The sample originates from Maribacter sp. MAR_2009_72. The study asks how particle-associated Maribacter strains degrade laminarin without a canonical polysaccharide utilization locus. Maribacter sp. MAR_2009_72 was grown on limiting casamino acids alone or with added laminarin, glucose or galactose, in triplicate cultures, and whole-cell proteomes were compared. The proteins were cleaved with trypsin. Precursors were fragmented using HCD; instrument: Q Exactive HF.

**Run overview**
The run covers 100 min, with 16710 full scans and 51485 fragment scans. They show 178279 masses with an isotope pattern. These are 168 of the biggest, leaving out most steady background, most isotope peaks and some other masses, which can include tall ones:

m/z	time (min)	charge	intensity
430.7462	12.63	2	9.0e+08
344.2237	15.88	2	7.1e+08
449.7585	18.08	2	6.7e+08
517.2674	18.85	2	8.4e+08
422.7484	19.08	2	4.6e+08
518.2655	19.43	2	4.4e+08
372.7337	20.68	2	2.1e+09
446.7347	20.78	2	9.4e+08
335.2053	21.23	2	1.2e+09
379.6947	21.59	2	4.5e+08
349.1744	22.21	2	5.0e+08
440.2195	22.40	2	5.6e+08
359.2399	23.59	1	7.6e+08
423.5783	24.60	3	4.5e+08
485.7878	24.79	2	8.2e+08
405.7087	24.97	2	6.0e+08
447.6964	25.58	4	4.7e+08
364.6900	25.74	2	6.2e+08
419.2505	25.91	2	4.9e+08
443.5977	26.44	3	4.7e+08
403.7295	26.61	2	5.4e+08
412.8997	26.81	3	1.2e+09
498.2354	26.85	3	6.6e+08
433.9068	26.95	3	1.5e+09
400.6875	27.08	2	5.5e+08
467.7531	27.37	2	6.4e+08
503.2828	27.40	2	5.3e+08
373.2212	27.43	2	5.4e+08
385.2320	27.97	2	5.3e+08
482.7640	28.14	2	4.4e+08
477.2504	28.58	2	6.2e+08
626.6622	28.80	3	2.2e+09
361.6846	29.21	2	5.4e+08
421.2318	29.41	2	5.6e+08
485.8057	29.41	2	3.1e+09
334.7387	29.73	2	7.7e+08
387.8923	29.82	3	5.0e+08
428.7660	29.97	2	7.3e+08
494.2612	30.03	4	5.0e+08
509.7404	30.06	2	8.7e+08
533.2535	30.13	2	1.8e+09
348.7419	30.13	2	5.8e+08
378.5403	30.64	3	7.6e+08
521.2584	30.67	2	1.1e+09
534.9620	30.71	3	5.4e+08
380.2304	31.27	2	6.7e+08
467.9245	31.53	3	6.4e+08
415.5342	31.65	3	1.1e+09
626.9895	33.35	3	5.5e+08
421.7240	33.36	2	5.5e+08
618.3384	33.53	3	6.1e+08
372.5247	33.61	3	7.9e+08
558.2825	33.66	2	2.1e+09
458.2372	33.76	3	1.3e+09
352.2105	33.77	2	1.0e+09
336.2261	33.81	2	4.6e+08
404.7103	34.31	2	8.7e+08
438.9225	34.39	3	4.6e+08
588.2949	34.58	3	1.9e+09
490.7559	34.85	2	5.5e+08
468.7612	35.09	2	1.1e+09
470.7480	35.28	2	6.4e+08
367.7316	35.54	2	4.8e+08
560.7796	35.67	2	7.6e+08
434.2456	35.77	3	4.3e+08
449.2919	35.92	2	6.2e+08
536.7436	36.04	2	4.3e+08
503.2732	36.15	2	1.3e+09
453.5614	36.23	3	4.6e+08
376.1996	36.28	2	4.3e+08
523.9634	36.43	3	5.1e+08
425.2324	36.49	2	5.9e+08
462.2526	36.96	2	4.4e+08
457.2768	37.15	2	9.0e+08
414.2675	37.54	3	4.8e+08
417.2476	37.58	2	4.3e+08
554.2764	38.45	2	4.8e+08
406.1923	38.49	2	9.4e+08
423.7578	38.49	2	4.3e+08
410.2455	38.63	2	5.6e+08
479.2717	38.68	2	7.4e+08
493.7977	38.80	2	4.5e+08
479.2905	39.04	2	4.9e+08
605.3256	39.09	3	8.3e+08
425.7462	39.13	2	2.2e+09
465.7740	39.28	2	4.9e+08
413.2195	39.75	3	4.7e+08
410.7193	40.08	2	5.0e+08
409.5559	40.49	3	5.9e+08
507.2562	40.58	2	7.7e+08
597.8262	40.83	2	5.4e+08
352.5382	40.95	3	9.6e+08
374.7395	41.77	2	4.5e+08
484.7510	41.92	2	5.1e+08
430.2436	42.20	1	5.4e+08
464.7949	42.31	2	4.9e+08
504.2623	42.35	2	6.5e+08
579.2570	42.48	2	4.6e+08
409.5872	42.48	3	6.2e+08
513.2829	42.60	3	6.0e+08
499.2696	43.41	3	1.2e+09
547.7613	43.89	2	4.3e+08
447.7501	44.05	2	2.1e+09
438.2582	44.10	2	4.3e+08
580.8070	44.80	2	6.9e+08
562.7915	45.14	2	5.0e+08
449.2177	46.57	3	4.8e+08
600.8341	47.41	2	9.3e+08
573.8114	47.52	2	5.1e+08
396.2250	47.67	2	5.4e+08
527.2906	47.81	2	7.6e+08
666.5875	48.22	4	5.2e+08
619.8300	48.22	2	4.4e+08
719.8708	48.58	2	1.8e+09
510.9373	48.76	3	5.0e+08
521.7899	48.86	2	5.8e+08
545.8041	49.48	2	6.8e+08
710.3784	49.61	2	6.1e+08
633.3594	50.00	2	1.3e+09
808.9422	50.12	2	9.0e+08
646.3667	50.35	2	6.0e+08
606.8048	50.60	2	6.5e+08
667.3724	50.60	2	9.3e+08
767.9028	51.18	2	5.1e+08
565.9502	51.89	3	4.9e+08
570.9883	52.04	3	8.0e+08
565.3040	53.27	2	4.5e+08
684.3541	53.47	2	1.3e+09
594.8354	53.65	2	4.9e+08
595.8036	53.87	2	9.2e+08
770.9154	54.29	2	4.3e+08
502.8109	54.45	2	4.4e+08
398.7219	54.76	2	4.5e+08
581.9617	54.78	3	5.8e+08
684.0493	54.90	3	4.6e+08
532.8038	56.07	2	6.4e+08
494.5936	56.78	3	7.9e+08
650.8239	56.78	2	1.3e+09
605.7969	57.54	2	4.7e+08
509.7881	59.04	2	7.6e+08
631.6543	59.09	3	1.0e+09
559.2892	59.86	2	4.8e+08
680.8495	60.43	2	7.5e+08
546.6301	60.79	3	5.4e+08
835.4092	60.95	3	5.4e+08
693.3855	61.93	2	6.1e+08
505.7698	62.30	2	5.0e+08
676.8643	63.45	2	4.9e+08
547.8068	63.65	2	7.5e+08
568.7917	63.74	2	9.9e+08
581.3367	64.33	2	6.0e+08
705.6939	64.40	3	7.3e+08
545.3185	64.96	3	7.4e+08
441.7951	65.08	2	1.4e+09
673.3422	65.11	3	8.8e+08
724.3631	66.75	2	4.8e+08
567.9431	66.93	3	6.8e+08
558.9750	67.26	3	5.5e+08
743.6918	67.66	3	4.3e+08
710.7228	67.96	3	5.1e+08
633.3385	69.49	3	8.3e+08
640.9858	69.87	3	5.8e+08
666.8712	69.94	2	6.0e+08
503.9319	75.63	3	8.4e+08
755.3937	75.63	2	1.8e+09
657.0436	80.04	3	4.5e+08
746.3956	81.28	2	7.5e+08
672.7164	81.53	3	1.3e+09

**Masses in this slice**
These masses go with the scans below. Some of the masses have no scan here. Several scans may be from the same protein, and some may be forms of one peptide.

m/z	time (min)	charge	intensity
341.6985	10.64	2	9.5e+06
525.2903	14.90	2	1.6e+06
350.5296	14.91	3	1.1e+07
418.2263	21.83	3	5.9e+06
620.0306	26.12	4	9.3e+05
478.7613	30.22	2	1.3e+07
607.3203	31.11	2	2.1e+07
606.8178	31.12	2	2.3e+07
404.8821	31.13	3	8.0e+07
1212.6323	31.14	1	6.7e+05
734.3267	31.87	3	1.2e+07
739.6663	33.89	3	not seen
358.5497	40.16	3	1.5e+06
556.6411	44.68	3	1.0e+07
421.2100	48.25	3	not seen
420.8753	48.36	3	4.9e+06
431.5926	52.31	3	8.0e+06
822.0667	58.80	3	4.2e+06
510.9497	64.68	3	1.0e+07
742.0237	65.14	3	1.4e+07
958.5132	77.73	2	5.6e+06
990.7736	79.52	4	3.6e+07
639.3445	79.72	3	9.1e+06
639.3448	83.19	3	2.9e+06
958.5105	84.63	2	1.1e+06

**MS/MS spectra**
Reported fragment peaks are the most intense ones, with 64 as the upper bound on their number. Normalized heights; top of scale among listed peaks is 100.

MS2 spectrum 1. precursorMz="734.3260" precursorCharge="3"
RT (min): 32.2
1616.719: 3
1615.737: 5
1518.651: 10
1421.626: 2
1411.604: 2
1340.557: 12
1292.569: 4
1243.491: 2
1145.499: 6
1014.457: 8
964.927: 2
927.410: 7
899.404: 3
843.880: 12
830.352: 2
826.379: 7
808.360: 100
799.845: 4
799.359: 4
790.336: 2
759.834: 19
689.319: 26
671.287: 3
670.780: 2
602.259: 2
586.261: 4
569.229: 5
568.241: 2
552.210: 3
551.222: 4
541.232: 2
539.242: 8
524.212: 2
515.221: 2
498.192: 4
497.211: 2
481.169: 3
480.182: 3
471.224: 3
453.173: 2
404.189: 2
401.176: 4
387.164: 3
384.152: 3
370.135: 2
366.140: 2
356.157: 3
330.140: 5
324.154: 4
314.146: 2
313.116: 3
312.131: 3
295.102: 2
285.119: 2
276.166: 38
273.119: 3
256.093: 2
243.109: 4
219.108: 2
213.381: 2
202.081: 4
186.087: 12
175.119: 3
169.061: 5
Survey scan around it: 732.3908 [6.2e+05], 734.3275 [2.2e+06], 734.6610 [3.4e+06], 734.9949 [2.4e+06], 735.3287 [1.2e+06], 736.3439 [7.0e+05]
Proposed sequence: ANSGGQAPPEFMSTHPSNDTR
Probability correct: 99%
Alternative assignments: n/a
Source protein: M48 family metallopeptidase (V1I91_14890, A0ABU7IWW3, Maribacter cobaltidurans)
Identified fragments:
808.360: y14²⁺
276.166: y2
689.319: y6
759.834: y13²⁺
186.087: b2
843.880: y15²⁺
1518.651: y13
1014.457: y9
826.379: y7
1145.499: y10
569.229: b7-NH3
330.140: b4
169.061: b2-NH3
799.359: y14-H2O²⁺
243.109: internal GGQ
498.192: b6-NH3
586.261: b7
1292.569: y11
799.845: y14-NH3²⁺
202.081: internal NS
324.154: internal PPE
899.404: y16-NH3²⁺
273.119: b3
312.131: b4-H2O
313.116: b4-NH3
175.119: y1
471.224: internal PPEF
387.164: b5
370.135: b5-NH3
497.211: b6-H2O
515.221: b6
256.093: b3-NH3
314.146: internal GGQA
568.241: b7-H2O
964.927: y18²⁺

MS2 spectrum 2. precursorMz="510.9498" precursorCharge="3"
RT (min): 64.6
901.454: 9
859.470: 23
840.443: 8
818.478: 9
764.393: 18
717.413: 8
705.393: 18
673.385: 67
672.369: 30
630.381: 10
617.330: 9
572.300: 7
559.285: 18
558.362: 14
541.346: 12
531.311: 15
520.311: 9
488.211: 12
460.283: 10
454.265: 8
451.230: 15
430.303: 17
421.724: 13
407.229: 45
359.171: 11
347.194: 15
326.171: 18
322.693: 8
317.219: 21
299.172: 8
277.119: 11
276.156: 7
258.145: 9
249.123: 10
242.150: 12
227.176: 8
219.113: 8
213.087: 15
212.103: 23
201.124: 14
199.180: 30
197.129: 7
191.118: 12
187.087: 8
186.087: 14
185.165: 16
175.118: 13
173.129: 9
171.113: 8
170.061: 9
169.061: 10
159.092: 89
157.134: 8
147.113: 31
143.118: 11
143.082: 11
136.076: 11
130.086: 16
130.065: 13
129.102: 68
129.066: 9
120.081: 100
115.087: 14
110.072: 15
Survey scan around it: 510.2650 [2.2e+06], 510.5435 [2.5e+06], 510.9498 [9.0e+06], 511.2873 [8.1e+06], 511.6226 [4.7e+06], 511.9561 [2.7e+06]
Proposed sequence: FAKPDIWDQLGLK
Probability correct: 99%
Alternative assignments: n/a
Identified fragments:
120.081: imm. F
159.092: imm. W
129.102: y1-H2O
673.385: y6
147.113: y1
672.369: b6
859.470: y7
317.219: y3
559.285: b5
326.171: internal PDI
430.303: y4
130.086: y1-NH3
213.087: internal PD
558.362: y5
421.724: y7-NH3²⁺
242.150: internal QL
191.118: a2
143.118: internal LG-CO
454.265: internal KPDI
840.443: b7-H2O
171.113: internal LG
299.172: internal QLG
219.113: b2
Further peaks fit a co-eluting peptide: LIPNFELGQIPYK/3 at m/z 511.29, with b2 227.176, y3 407.229, y4 520.311, y6 705.393, y7 818.478

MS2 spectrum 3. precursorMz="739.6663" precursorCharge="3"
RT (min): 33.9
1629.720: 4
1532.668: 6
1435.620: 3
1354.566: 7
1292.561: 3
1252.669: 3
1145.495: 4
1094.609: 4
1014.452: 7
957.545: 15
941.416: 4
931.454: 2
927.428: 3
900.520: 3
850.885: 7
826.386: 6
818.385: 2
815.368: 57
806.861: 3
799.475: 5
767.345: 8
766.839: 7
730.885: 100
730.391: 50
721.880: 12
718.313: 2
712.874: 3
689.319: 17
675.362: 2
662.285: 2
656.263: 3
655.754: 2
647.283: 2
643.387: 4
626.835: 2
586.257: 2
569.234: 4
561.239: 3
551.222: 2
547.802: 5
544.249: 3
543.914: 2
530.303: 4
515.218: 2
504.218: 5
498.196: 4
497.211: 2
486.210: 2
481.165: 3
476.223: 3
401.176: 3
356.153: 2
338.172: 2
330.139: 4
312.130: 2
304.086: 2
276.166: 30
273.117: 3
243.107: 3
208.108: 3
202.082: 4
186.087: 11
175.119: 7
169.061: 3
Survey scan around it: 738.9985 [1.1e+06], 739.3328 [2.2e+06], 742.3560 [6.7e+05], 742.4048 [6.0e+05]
Relative to scan 1, this peptide measures about 16.02 Da heavier. Shared peaks include that scan's b4, b6, b7, y1, y2, y6, y7 and y9.
Proposed sequence: ANSGGQAPPEFM(ox)STHPSNDTR
Probability correct: 80%
Alternative assignments: ANSGGQAPP(ox)EFMSTHPSNDTR, probability 5%; ANSGGQAP(ox)PEFMSTHPSNDTR, probability 5%
Too few site-determining ions to place the modification firmly.
Source protein: M48 family metallopeptidase (V1I91_14890, A0ABU7IWW3, Maribacter cobaltidurans)
Identified fragments (best match):
276.166: y2
689.319: y6
186.087: b2
175.119: y1
1014.452: y9
826.386: y7
569.234: b7-NH3
330.139: b4
202.082: internal SGG
498.196: b6-NH3
927.428: y8
169.061: b2-NH3
273.117: b3
243.107: internal GGQ
312.130: b4-H2O
515.218: b6
586.257: b7
497.211: b6-H2O

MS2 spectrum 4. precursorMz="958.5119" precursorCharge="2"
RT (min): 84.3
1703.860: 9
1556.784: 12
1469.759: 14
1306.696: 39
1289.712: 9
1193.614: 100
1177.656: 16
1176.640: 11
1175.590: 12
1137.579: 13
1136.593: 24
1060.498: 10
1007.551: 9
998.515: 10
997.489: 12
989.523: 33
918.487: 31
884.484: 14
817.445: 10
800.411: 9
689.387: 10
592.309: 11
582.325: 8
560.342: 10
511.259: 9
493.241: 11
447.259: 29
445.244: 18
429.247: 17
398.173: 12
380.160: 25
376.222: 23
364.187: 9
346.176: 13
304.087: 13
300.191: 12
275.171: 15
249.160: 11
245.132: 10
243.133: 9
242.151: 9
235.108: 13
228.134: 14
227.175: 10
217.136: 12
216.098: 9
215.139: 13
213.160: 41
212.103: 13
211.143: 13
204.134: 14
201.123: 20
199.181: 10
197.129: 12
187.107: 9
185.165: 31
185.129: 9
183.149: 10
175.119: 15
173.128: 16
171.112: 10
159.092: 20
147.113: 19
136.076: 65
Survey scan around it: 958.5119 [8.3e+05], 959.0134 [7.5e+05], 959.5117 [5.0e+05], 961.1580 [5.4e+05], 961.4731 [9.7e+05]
Proposed sequence: LVFSYIGFATQEIATAGK
Probability correct: 99%
Alternative assignments: n/a
Identified fragments:
1193.614: y12
136.076: imm. Y
213.160: b2
1306.696: y13
989.523: y10
918.487: y9
185.165: a2
447.259: b4
380.160: internal FSY-H2O
1136.593: y11
376.222: y4
147.113: y1
429.247: b4-H2O
275.171: y3
204.134: y2
1469.759: b13
215.139: internal EI-CO
346.176: internal SYI-H2O
235.108: internal FS
1175.590: y12-H2O
398.173: internal FSY
1556.784: y15
592.309: b5-H2O
171.112: internal IG
560.342: y6
689.387: y7
817.445: y8
187.107: y2-NH3
1703.860: y16
243.133: internal EI
800.411: y8-NH3
185.129: internal IA
364.187: internal SYI

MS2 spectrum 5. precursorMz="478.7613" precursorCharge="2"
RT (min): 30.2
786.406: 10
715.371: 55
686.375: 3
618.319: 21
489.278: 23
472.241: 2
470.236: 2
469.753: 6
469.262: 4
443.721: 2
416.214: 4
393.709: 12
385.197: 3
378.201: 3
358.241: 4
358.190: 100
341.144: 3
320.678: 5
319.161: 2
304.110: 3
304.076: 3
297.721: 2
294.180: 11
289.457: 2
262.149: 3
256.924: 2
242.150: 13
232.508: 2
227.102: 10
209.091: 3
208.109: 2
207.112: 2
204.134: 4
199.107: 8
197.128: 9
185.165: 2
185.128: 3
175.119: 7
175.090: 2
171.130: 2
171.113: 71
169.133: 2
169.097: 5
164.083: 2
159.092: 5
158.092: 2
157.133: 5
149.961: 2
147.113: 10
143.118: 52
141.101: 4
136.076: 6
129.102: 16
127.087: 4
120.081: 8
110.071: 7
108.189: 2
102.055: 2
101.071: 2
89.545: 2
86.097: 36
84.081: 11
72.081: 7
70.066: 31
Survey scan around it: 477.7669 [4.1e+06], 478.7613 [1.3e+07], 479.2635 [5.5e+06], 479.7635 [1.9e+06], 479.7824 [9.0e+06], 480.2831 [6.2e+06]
Proposed sequence: GLAPENLSR
Probability correct: 99%
Alternative assignments: n/a
Source protein: Na+:H+ antiporter, NhaC family (SAMN05192545_1790, A0ABY0UGP8, Maribacter dokdonensis)
Identified fragments:
358.190: y6²⁺
171.113: b2
715.371: y6
143.118: a2
86.097: imm. L/I
70.066: imm. P
489.278: y4
618.319: y5
242.150: b3
393.709: y7²⁺
227.102: internal PE
786.406: y7
199.107: internal PE-CO
175.119: y1
469.753: precursor-H2O²⁺
157.133: internal LA-CO
169.097: internal AP
141.101: internal AP-CO
185.128: internal LA
209.091: internal PE-H2O
262.149: y2
385.197: y7-NH3²⁺
341.144: internal PEN
158.092: y1-NH3
102.055: imm. E

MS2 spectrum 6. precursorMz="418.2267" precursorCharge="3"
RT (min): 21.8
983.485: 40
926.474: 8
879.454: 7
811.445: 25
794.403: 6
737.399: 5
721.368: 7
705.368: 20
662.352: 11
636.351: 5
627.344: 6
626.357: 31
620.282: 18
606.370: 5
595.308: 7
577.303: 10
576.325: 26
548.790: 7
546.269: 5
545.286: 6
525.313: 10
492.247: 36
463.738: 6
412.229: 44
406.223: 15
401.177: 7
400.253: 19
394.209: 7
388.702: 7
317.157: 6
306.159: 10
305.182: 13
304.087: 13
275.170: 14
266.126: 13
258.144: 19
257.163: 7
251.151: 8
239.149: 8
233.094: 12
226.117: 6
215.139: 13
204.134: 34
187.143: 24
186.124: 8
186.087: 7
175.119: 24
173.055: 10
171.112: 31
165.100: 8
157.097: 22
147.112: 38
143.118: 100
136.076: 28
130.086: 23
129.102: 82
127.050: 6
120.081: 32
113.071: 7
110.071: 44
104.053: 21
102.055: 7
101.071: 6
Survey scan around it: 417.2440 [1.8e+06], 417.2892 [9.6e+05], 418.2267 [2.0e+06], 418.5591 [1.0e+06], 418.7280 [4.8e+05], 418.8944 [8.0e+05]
Proposed sequence: VGIGDGQTIHQK
Probability correct: 99%
Alternative assignments: n/a
Identified fragments:
143.118: internal GI-CO
129.102: a2
110.071: imm. H
412.229: y3
983.485: y9
147.112: y1
492.247: y9²⁺
626.357: y5
171.112: internal GI
811.445: y7
187.143: internal TI-CO
130.086: y1-NH3
157.097: b2
258.144: y2-NH3
406.223: y7²⁺
275.170: y2
215.139: internal TI
266.126: internal HQ
577.303: y11²⁺
173.055: internal GD
525.313: y4
251.151: internal IH
926.474: y8
548.790: y10²⁺
186.087: internal GQ
463.738: y8²⁺
101.071: imm. Q
737.399: y6-NH3

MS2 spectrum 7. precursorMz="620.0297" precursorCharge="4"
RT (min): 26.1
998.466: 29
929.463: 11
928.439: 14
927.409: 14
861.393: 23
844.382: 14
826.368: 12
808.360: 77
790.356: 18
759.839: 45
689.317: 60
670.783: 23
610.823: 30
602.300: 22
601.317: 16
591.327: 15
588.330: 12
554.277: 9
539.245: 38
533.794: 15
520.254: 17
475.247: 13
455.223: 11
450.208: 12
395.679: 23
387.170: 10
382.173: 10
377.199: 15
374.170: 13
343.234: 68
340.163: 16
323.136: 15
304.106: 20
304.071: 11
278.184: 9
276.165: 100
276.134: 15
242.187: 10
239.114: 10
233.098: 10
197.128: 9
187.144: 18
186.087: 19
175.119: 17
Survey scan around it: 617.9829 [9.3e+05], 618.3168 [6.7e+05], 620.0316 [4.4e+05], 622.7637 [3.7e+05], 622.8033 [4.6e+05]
Proposed sequence: M(ox)KANSGGQAPPEFMSTHPSNDTR selected as M+1
Probability correct: 90%
Alternative assignments: n/a
Source protein: M48 family metallopeptidase (V1I91_14890, A0ABU7IWW3, Maribacter cobaltidurans)
Identified fragments:
276.165: y2
808.360: y14²⁺
689.317: y6
759.839: y13²⁺
539.245: y14³⁺
395.679: b8²⁺
861.393: b9
186.087: internal AN
790.356: b8
175.119: y1
323.136: b7-NH3²⁺
276.134: b2
927.409: y17-H2O²⁺
374.170: y3-NH3
826.368: y7
387.170: b8-NH3²⁺
239.114: internal TH

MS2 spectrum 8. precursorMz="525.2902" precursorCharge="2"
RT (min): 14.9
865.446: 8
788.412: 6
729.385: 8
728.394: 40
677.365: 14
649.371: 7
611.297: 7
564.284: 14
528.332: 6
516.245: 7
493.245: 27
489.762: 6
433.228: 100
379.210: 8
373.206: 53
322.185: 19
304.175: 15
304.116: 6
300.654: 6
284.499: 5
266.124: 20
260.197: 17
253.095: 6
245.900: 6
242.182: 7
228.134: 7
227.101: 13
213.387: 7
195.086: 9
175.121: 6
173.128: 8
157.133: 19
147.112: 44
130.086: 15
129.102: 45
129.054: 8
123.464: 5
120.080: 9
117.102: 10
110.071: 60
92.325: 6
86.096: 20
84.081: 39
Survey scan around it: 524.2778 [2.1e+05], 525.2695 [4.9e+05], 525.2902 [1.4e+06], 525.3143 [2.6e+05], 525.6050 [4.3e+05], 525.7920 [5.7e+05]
Proposed sequence: AIHGGQIPEK
Probability correct: 99%
Alternative assignments: n/a
Identified fragments:
433.228: y8²⁺
110.071: imm. H
373.206: y3
129.102: y1-H2O
147.112: y1
728.394: y7
84.081: imm. K-NH3
86.096: imm. L/I
157.133: a2
322.185: b3
130.086: y1-NH3
304.175: b3-H2O
564.284: b6
677.365: b7
227.101: internal PE
195.086: internal HG
379.210: b4
865.446: y8
649.371: a7
489.762: y9²⁺

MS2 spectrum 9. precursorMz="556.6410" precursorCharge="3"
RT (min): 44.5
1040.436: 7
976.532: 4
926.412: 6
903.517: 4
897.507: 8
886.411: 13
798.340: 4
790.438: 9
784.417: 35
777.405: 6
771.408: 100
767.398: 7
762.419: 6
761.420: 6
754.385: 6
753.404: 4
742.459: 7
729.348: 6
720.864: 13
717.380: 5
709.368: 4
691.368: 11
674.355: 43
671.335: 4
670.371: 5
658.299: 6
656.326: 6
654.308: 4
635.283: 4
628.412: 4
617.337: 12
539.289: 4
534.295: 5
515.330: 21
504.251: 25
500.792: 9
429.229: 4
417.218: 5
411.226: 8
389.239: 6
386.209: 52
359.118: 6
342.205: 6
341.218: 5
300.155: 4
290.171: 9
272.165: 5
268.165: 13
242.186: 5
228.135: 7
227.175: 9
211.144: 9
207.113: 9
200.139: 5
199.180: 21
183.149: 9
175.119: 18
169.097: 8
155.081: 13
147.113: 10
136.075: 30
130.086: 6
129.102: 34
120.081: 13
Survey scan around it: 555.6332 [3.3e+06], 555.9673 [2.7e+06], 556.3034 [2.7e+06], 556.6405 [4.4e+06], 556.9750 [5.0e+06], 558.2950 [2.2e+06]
Proposed sequence: IKALDENLPGLSNQR
Probability correct: 99%
Alternative assignments: n/a
Identified fragments:
771.408: y7
386.209: y7²⁺
674.355: y6
784.417: b7
504.251: y4
175.119: y1
268.165: internal LPG
155.081: internal PG
617.337: y5
183.149: internal LP-CO
211.144: internal LP
897.507: b8
767.398: b7-NH3
228.135: internal NL
359.118: internal DEN
754.385: y7-NH3
417.218: y3
670.371: b6
200.139: internal KA
242.186: b2
300.155: internal ALD
976.532: b9-H2O
753.404: y7-H2O
Further peaks fit a co-eluting peptide: AYDREYQNINILR/3 at m/z 556.62, with y4 515.330, y5 628.412, y6 742.459, b6 798.340, b8 1040.436

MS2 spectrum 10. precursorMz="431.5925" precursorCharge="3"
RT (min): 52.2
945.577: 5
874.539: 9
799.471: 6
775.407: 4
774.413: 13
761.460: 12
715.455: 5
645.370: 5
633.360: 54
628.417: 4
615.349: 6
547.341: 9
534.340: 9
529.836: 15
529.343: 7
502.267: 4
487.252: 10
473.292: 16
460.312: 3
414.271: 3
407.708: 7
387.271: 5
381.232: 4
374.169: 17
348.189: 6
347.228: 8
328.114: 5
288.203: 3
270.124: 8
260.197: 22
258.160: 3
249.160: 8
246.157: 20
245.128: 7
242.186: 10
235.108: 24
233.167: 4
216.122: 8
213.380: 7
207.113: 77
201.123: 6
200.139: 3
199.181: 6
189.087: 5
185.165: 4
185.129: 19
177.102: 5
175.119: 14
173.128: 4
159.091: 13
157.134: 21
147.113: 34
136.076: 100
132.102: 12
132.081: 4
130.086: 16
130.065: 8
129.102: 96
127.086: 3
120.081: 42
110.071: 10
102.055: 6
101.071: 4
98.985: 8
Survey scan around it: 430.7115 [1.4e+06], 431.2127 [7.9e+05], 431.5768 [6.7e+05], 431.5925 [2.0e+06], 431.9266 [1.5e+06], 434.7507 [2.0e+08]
Proposed sequence: AYLALKPFEIK
Probability correct: 99%
Alternative assignments: n/a
Identified fragments:
136.076: imm. Y
129.102: y1-H2O
207.113: a2
633.360: y5
120.081: imm. F
147.113: y1
235.108: b2
260.197: y2
157.134: internal LA-CO
185.129: internal LA
374.169: internal PFE
473.292: y8²⁺
130.086: y1-NH3
529.836: y9²⁺
761.460: y6
487.252: internal PFEI
242.186: y2-H2O
874.539: y7
245.128: internal PF
348.189: b3
615.349: y5-H2O
102.055: imm. E
945.577: y8
502.267: internal KPFE
381.232: y6²⁺

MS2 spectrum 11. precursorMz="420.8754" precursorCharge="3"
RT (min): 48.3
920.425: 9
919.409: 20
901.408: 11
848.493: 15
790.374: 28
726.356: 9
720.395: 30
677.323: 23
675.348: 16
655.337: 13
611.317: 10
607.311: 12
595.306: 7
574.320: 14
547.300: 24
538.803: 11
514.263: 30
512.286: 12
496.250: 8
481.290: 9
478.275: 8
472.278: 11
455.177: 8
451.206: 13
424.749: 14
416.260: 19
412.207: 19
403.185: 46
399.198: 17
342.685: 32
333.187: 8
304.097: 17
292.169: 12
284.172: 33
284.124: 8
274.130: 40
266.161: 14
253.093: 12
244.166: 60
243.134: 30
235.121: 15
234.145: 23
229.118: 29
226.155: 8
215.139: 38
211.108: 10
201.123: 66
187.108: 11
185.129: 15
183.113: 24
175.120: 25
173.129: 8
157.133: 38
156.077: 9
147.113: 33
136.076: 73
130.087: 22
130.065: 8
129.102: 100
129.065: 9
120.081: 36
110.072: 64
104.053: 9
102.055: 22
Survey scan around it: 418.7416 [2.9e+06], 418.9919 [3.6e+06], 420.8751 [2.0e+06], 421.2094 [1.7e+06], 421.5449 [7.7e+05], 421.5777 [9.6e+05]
Proposed sequence: VEIEDYLDHK
Probability correct: 99%
Alternative assignments: n/a
Source protein: 6-carboxy-5,6,7,8-tetrahydropterin synthase (SAMN05192545_0531, A0ABY0U2Q8, Maribacter dokdonensis)
Identified fragments:
129.102: y1-H2O
136.076: imm. Y
201.123: a2
110.072: imm. H
284.172: y2
147.113: y1
229.118: b2
790.374: y6
130.087: y1-NH3
102.055: imm. E
919.409: y7
399.198: y3
675.348: y5
266.161: y2-H2O
451.206: y7-H2O²⁺
512.286: y4
901.408: y7-H2O
211.108: b2-H2O

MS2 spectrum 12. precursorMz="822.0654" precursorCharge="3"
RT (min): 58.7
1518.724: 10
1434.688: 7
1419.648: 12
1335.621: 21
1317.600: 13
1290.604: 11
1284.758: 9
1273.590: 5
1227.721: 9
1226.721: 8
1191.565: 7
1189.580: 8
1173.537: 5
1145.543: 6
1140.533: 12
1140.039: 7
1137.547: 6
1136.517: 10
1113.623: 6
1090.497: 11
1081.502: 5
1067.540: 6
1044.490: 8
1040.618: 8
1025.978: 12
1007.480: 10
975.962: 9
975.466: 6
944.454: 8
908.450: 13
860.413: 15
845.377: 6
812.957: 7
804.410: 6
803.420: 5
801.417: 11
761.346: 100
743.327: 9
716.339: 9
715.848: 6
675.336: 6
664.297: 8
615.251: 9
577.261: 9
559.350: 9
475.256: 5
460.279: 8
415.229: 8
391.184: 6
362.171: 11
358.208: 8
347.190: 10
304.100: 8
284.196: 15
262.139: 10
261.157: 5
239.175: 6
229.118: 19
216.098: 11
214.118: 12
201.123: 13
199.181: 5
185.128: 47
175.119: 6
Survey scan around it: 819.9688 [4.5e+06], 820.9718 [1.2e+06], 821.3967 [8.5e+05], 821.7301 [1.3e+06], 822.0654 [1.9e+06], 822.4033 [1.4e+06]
Proposed sequence: AIVETGYTGHVAQEFVPSWEDK selected as M+1
Probability correct: 99%
Alternative assignments: n/a
Identified fragments:
761.346: y6
185.128: b2
1335.621: y11
229.118: internal VE
860.413: y7
284.196: b3
201.123: internal VE-CO
1317.600: y11-H2O
1025.978: y18²⁺
1140.533: y20²⁺ iso1
1090.497: y19²⁺
1007.480: y8
1136.517: y9
262.139: y2
743.327: y6-H2O
577.261: y4
664.297: y5
1434.688: y12
1140.039: y20²⁺
391.184: y3
1081.502: y19-H2O²⁺

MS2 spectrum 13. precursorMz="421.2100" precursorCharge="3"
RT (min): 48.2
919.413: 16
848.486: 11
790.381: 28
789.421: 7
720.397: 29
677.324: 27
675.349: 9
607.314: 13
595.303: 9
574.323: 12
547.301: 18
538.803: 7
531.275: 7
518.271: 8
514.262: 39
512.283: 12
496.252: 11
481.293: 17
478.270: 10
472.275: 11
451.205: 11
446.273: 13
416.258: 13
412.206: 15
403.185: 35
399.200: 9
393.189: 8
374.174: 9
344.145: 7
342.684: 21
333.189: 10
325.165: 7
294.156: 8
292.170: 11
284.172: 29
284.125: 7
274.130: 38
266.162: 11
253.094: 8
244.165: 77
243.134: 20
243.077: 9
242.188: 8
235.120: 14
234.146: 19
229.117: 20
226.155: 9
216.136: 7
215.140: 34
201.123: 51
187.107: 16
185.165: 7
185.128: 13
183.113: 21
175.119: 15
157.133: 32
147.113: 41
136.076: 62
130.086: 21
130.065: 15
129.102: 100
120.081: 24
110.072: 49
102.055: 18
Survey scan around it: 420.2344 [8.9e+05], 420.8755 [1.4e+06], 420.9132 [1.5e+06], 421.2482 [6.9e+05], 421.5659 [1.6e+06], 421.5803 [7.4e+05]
Proposed sequence: VEIEDYLDHK selected as M+1
Probability correct: 99%
Alternative assignments: n/a
Source protein: 6-carboxy-5,6,7,8-tetrahydropterin synthase (SAMN05192545_0531, A0ABY0U2Q8, Maribacter dokdonensis)
Identified fragments:
129.102: y1-H2O
136.076: imm. Y
201.123: a2
110.072: imm. H
147.113: y1
284.172: y2
790.381: y6
130.086: y1-NH3
229.117: b2
102.055: imm. E
919.413: y7
512.283: y4
451.205: y7-H2O²⁺
266.162: y2-H2O
675.349: y5
399.200: y3

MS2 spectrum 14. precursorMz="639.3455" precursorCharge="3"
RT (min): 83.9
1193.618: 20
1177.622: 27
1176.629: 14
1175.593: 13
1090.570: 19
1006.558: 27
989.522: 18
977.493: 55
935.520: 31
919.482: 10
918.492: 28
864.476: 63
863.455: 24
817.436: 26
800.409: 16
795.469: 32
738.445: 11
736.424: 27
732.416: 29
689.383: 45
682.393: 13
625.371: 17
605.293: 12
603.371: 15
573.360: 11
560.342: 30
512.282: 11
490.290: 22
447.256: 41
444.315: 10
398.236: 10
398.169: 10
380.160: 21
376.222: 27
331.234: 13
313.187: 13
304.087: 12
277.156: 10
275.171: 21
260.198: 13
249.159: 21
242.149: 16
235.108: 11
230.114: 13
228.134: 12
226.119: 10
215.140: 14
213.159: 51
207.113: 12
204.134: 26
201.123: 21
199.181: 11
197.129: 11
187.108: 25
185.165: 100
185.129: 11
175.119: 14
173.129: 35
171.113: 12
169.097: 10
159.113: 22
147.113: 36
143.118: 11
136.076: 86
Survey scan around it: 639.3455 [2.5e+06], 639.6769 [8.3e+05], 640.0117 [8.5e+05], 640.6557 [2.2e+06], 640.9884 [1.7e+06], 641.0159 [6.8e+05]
The same neutral mass as scan 4, in a different charge state and at about the same time. Shared peaks include that scan's y3, y4, y6, y7, y8, y9, y10 and y12.
Proposed sequence: LVFSYIGFATQEIATAGK
Probability correct: 99%
Alternative assignments: n/a
Identified fragments:
185.165: a2
136.076: imm. Y
213.159: b2
689.383: y7
447.256: b4
147.113: y1
560.342: y6
918.492: y9
376.222: y4
204.134: y2
817.436: y8
187.108: y2-NH3
275.171: y3
380.160: internal FSY-H2O
249.159: internal YI-CO
1193.618: y12
989.522: y10
800.409: y8-NH3
230.114: internal TQ
1175.593: y12-H2O
171.113: internal IG
207.113: internal FS-CO
235.108: internal FS
143.118: internal IG-CO
185.129: internal IA
277.156: internal YI
398.169: internal FSY

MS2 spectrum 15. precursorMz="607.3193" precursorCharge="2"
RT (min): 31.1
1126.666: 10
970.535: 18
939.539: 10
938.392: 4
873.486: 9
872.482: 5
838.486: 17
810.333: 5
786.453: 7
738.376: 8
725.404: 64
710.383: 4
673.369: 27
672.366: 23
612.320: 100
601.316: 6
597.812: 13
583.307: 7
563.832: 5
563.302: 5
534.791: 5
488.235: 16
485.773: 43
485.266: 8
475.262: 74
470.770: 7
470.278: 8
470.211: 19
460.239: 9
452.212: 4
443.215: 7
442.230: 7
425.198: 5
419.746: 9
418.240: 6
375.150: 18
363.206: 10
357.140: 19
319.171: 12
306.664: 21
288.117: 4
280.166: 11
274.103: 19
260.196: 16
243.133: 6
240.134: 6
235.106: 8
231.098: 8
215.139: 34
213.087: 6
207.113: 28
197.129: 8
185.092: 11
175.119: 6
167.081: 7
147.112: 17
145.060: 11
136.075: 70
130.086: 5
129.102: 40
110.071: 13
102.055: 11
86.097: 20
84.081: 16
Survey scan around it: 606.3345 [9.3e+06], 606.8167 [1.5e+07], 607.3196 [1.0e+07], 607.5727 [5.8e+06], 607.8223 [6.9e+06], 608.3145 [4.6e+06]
Proposed sequence: SGETLLHGVSGR selected as M+1
Probability correct: 99%
Alternative assignments: n/a
Identified fragments:
612.320: y6
475.262: y5
725.404: y7
215.139: internal TL
306.664: y6²⁺
86.097: imm. L/I
357.140: b4-H2O
274.103: b3
375.150: b4
838.486: y8
488.235: b5
597.812: precursor-H2O²⁺
110.071: imm. H
319.171: y3
145.060: b2
102.055: imm. E
939.539: y9
363.206: y7²⁺
460.239: a5
419.746: y8²⁺
197.129: internal TL-H2O
738.376: b7
231.098: internal ET
583.307: b6-H2O
213.087: internal ET-H2O
601.316: b6
175.119: y1
418.240: y4
534.791: y10²⁺
563.302: y11²⁺
288.117: internal GET
710.383: a7

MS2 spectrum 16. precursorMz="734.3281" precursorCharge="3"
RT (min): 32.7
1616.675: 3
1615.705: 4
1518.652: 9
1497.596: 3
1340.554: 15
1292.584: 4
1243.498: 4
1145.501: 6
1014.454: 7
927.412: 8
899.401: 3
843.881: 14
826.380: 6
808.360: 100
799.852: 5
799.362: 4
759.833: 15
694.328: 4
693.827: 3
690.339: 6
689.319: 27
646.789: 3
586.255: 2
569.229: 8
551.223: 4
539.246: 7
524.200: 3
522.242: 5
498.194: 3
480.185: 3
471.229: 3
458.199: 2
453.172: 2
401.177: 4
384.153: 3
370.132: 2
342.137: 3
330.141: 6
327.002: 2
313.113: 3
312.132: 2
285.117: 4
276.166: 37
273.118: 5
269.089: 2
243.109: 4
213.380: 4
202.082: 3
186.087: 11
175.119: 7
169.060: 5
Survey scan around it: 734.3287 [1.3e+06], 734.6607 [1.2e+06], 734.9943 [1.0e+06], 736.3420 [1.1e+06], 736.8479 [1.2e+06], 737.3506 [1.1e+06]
The same precursor as scan 1. Recurring here: scan 1's y7, y9, y10, y11, y13, y13²⁺, y14²⁺ and y15²⁺.
Proposed sequence: ANSGGQAPPEFMSTHPSNDTR
Probability correct: 99%
Alternative assignments: n/a
Source protein: M48 family metallopeptidase (V1I91_14890, A0ABU7IWW3, Maribacter cobaltidurans)
Identified fragments:
808.360: y14²⁺
276.166: y2
689.319: y6
759.833: y13²⁺
843.881: y15²⁺
186.087: b2
1518.652: y13
569.229: b7-NH3
927.412: y8
1014.454: y9
175.119: y1
826.380: y7
330.141: b4
1145.501: y10
273.118: b3
169.060: b2-NH3
799.852: y14-NH3²⁺
799.362: y14-H2O²⁺
1292.584: y11
1615.705: y14
243.109: internal GGQ
646.789: y11²⁺
498.194: b6-NH3
313.113: b4-NH3
202.082: internal NS
899.401: y16-NH3²⁺
370.132: b5-NH3
312.132: b4-H2O
586.255: b7

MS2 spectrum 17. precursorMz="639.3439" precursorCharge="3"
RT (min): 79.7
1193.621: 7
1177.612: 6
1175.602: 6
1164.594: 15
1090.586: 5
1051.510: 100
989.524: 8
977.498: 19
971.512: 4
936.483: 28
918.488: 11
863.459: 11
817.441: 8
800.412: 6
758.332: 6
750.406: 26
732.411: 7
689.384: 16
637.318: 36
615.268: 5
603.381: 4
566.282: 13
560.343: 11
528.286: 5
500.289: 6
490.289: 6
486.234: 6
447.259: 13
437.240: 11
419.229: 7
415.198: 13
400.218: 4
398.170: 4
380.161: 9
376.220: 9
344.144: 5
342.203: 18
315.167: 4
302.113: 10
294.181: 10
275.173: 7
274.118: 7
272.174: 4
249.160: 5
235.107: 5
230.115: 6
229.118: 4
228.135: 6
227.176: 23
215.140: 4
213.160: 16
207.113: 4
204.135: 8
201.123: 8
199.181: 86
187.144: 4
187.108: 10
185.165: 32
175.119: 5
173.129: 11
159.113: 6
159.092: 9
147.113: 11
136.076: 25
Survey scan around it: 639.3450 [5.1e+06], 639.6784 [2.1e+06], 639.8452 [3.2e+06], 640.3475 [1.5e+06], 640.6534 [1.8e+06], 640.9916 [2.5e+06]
Same neutral mass as scan 4, in a different charge state, but 5 min earlier. Recurring here: that scan's y3, y4, y6, y7, y8, y9, y10 and y12.
Proposed sequence: LVFSYIGFATQEIATAGK
Probability correct: 99%
Alternative assignments: n/a
Identified fragments:
185.165: a2
136.076: imm. Y
213.160: b2
689.384: y7
447.259: b4
147.113: y1
918.488: y9
560.343: y6
187.108: y2-NH3
376.220: y4
380.161: internal FSY-H2O
204.135: y2
989.524: y10
817.441: y8
275.173: y3
1193.621: y12
800.412: y8-NH3
1175.602: y12-H2O
230.115: internal TAG
398.170: internal FSY
400.218: y8-H2O²⁺
971.512: y10-H2O

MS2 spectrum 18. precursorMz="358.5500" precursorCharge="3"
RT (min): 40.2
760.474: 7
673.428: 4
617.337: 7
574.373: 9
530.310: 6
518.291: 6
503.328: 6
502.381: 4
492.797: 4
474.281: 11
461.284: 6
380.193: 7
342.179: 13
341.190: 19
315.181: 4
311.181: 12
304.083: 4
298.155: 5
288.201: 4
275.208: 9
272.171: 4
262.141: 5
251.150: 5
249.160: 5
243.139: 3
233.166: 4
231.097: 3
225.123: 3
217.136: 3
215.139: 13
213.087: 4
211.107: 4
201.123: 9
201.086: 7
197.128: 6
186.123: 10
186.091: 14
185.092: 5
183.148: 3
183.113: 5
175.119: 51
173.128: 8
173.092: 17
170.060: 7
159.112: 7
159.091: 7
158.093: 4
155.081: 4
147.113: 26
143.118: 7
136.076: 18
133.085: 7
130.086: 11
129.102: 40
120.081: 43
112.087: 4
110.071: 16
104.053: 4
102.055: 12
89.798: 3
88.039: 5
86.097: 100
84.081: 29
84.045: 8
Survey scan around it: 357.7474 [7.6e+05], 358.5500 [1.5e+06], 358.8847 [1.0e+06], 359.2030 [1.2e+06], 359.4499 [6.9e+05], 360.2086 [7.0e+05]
Proposed sequence: AELSVIWKK
Probability correct: 98%
Alternative assignments: n/a
Identified fragments:
86.097: imm. L/I
129.102: y1-H2O
84.081: imm. K-NH3
147.113: y1
173.092: a2
102.055: imm. E
130.086: y1-NH3
574.373: y4
275.208: y2
84.045: imm. E-H2O
760.474: y6
159.091: imm. W
201.086: b2
461.284: y3
673.428: y5
492.797: y8-H2O²⁺

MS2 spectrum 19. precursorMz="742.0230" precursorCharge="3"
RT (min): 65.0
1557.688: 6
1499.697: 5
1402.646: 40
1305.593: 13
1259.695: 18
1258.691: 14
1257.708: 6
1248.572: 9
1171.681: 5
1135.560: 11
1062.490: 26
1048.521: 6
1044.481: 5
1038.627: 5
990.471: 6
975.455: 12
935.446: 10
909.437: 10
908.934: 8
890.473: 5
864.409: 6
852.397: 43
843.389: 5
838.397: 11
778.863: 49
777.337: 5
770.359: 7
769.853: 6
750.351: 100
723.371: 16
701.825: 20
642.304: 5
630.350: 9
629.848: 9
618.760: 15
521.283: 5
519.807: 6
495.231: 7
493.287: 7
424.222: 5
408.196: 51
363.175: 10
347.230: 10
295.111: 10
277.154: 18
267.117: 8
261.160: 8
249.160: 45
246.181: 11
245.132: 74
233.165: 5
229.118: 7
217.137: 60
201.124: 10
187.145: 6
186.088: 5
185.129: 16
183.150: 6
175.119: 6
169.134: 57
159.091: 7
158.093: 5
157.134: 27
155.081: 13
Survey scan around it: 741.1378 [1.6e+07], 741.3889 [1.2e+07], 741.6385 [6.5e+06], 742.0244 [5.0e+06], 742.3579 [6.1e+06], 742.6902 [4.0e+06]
Proposed sequence: LMYIFGPPGWSHDGSTMTVK
Probability correct: 99%
Alternative assignments: n/a
Source protein: Sterol desaturase/sphingolipid hydroxylase, fatty acid hydroxylase superfamily (SAMN05192540_2939, A0A1H4RRU5, Maribacter dokdonensis)
Identified fragments:
750.351: y14²⁺
245.132: b2
217.137: a2
408.196: b3
778.863: y15²⁺
249.160: internal YI-CO
852.397: y16²⁺
1402.646: y13
1062.490: y10
701.825: y13²⁺
277.154: internal YI
723.371: y7
1305.593: y12
155.081: internal GP
975.455: y9
838.397: y8
246.181: y2
295.111: internal MY
347.230: y3
909.437: y17²⁺ iso1
201.124: internal TV
1248.572: y11
908.934: y17²⁺
267.117: internal MY-CO
261.160: internal IF
770.359: y15-H2O²⁺ iso1
159.091: imm. W
493.287: a4
990.471: y18²⁺
769.853: y15-H2O²⁺
1044.481: y10-H2O
233.165: internal IF-CO
843.389: y16-H2O²⁺
521.283: b4
424.222: internal YIF
1499.697: y14

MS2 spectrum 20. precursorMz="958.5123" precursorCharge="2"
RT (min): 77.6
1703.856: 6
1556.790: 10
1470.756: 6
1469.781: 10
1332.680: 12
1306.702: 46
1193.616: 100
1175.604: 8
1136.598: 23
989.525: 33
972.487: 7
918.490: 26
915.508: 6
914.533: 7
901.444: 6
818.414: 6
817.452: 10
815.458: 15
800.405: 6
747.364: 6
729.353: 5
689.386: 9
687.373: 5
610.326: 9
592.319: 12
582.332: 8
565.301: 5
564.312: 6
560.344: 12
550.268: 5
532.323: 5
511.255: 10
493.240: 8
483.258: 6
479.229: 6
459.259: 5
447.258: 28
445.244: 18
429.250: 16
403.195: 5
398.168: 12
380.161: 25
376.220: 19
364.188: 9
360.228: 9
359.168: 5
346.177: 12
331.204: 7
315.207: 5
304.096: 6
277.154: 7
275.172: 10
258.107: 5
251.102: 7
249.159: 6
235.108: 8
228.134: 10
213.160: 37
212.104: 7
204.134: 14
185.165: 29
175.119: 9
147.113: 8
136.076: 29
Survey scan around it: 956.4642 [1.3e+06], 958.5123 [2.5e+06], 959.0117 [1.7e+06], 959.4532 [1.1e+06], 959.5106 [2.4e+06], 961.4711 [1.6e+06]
Same neutral mass as scan 17, in a different charge state, but 2 min earlier. Recurring here: that scan's y3, y4, y6, y7, y8, y9, y10 and y12.
Proposed sequence: LVFSYIGFATQEIATAGK
Probability correct: 99%
Alternative assignments: n/a
Identified fragments:
1193.616: y12
1306.702: y13
213.160: b2
989.525: y10
185.165: a2
136.076: imm. Y
447.258: b4
918.490: y9
380.161: internal FSY-H2O
1136.598: y11
376.220: y4
429.250: b4-H2O
204.134: y2
346.177: internal SYI-H2O
592.319: b5-H2O
398.168: internal FSY
560.344: y6
275.172: y3
817.452: y8
1469.781: b13
511.255: internal FSYI
1556.790: y15
689.386: y7
360.228: b3
610.326: b5
364.188: internal SYI
235.108: internal FS
147.113: y1
1175.604: y12-H2O
582.332: a5
277.154: internal YI
972.487: y10-NH3
251.102: internal SY
1703.856: y16
249.159: internal YI-CO
800.405: y8-NH3
258.107: internal QE

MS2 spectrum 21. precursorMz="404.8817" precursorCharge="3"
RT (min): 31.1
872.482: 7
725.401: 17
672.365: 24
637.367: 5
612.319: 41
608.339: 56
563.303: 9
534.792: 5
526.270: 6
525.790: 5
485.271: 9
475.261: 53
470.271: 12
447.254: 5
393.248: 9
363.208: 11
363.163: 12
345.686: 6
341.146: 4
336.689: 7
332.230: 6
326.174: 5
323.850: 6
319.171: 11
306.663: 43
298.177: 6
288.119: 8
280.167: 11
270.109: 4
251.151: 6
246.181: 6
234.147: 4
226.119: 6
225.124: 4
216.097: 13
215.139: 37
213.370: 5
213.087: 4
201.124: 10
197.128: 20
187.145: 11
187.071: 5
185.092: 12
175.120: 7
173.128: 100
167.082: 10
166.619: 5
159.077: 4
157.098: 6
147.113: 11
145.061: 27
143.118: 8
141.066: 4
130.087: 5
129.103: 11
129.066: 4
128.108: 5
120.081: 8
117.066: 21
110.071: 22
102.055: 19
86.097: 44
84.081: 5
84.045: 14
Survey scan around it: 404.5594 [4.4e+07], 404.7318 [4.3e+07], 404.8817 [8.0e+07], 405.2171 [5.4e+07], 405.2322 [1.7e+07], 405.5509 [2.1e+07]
Proposed sequence: SGETLLHGVSGR
Probability correct: 99%
Alternative assignments: n/a
Identified fragments:
475.261: y5
86.097: imm. L/I
306.663: y6²⁺
612.319: y6
145.061: b2
110.071: imm. H
117.066: a2
102.055: imm. E
725.401: y7
84.045: imm. E-H2O
470.271: y9²⁺
319.171: y3
363.208: y7²⁺
563.303: y11²⁺
288.119: internal GET
175.120: y1
525.790: y10-H2O²⁺
534.792: y10²⁺
270.109: internal GET-H2O

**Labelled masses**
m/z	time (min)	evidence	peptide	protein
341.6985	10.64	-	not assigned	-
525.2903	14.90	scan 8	AIHGGQIPEK	-
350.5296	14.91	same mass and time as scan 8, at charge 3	AIHGGQIPEK	-
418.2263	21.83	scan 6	VGIGDGQTIHQK	-
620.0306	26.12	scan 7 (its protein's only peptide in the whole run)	M(ox)KANSGGQAPPEFMSTHPSNDTR selected as M+1	M48 family metallopeptidase (A0ABU7IWW3) (rests on one peptide)
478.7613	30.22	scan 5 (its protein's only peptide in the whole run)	GLAPENLSR	Na+:H+ antiporter, NhaC family (A0ABY0UGP8) (rests on one peptide)
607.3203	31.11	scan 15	SGETLLHGVSGR selected as M+1	-
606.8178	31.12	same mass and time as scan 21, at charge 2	SGETLLHGVSGR	-
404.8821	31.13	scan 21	SGETLLHGVSGR	-
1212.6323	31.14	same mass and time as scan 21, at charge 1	SGETLLHGVSGR	-
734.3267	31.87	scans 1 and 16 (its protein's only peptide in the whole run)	ANSGGQAPPEFMSTHPSNDTR	M48 family metallopeptidase (A0ABU7IWW3) (rests on one peptide)
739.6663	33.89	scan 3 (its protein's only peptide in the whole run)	ANSGGQAPPEFM(ox)STHPSNDTR (site uncertain)	M48 family metallopeptidase (A0ABU7IWW3) (rests on one peptide)
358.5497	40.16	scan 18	AELSVIWKK	-
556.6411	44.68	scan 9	IKALDENLPGLSNQR	-
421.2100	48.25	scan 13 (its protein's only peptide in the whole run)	VEIEDYLDHK selected as M+1	6-carboxy-5,6,7,8-tetrahydropterin synthase (A0ABY0U2Q8) (rests on one peptide)
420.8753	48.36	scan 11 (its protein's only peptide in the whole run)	VEIEDYLDHK	6-carboxy-5,6,7,8-tetrahydropterin synthase (A0ABY0U2Q8) (rests on one peptide)
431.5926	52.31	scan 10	AYLALKPFEIK	-
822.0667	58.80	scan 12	AIVETGYTGHVAQEFVPSWEDK selected as M+1	-
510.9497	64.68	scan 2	FAKPDIWDQLGLK	-
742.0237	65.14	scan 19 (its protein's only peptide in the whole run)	LMYIFGPPGWSHDGSTMTVK	Sterol desaturase/sphingolipid hydroxylase, fatty acid hydroxylase superfamily (A0A1H4RRU5) (rests on one peptide)
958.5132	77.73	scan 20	LVFSYIGFATQEIATAGK	-
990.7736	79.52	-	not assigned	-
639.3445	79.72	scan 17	LVFSYIGFATQEIATAGK	-
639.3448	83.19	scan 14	LVFSYIGFATQEIATAGK	-
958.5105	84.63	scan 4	LVFSYIGFATQEIATAGK	-

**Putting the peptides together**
- Scans 1, 3, 7 and 16: 2 peptides of M48 family metallopeptidase (V1I91_14890, A0ABU7IWW3, Maribacter cobaltidurans). These scans cover residues 223-245 of its 269 residues.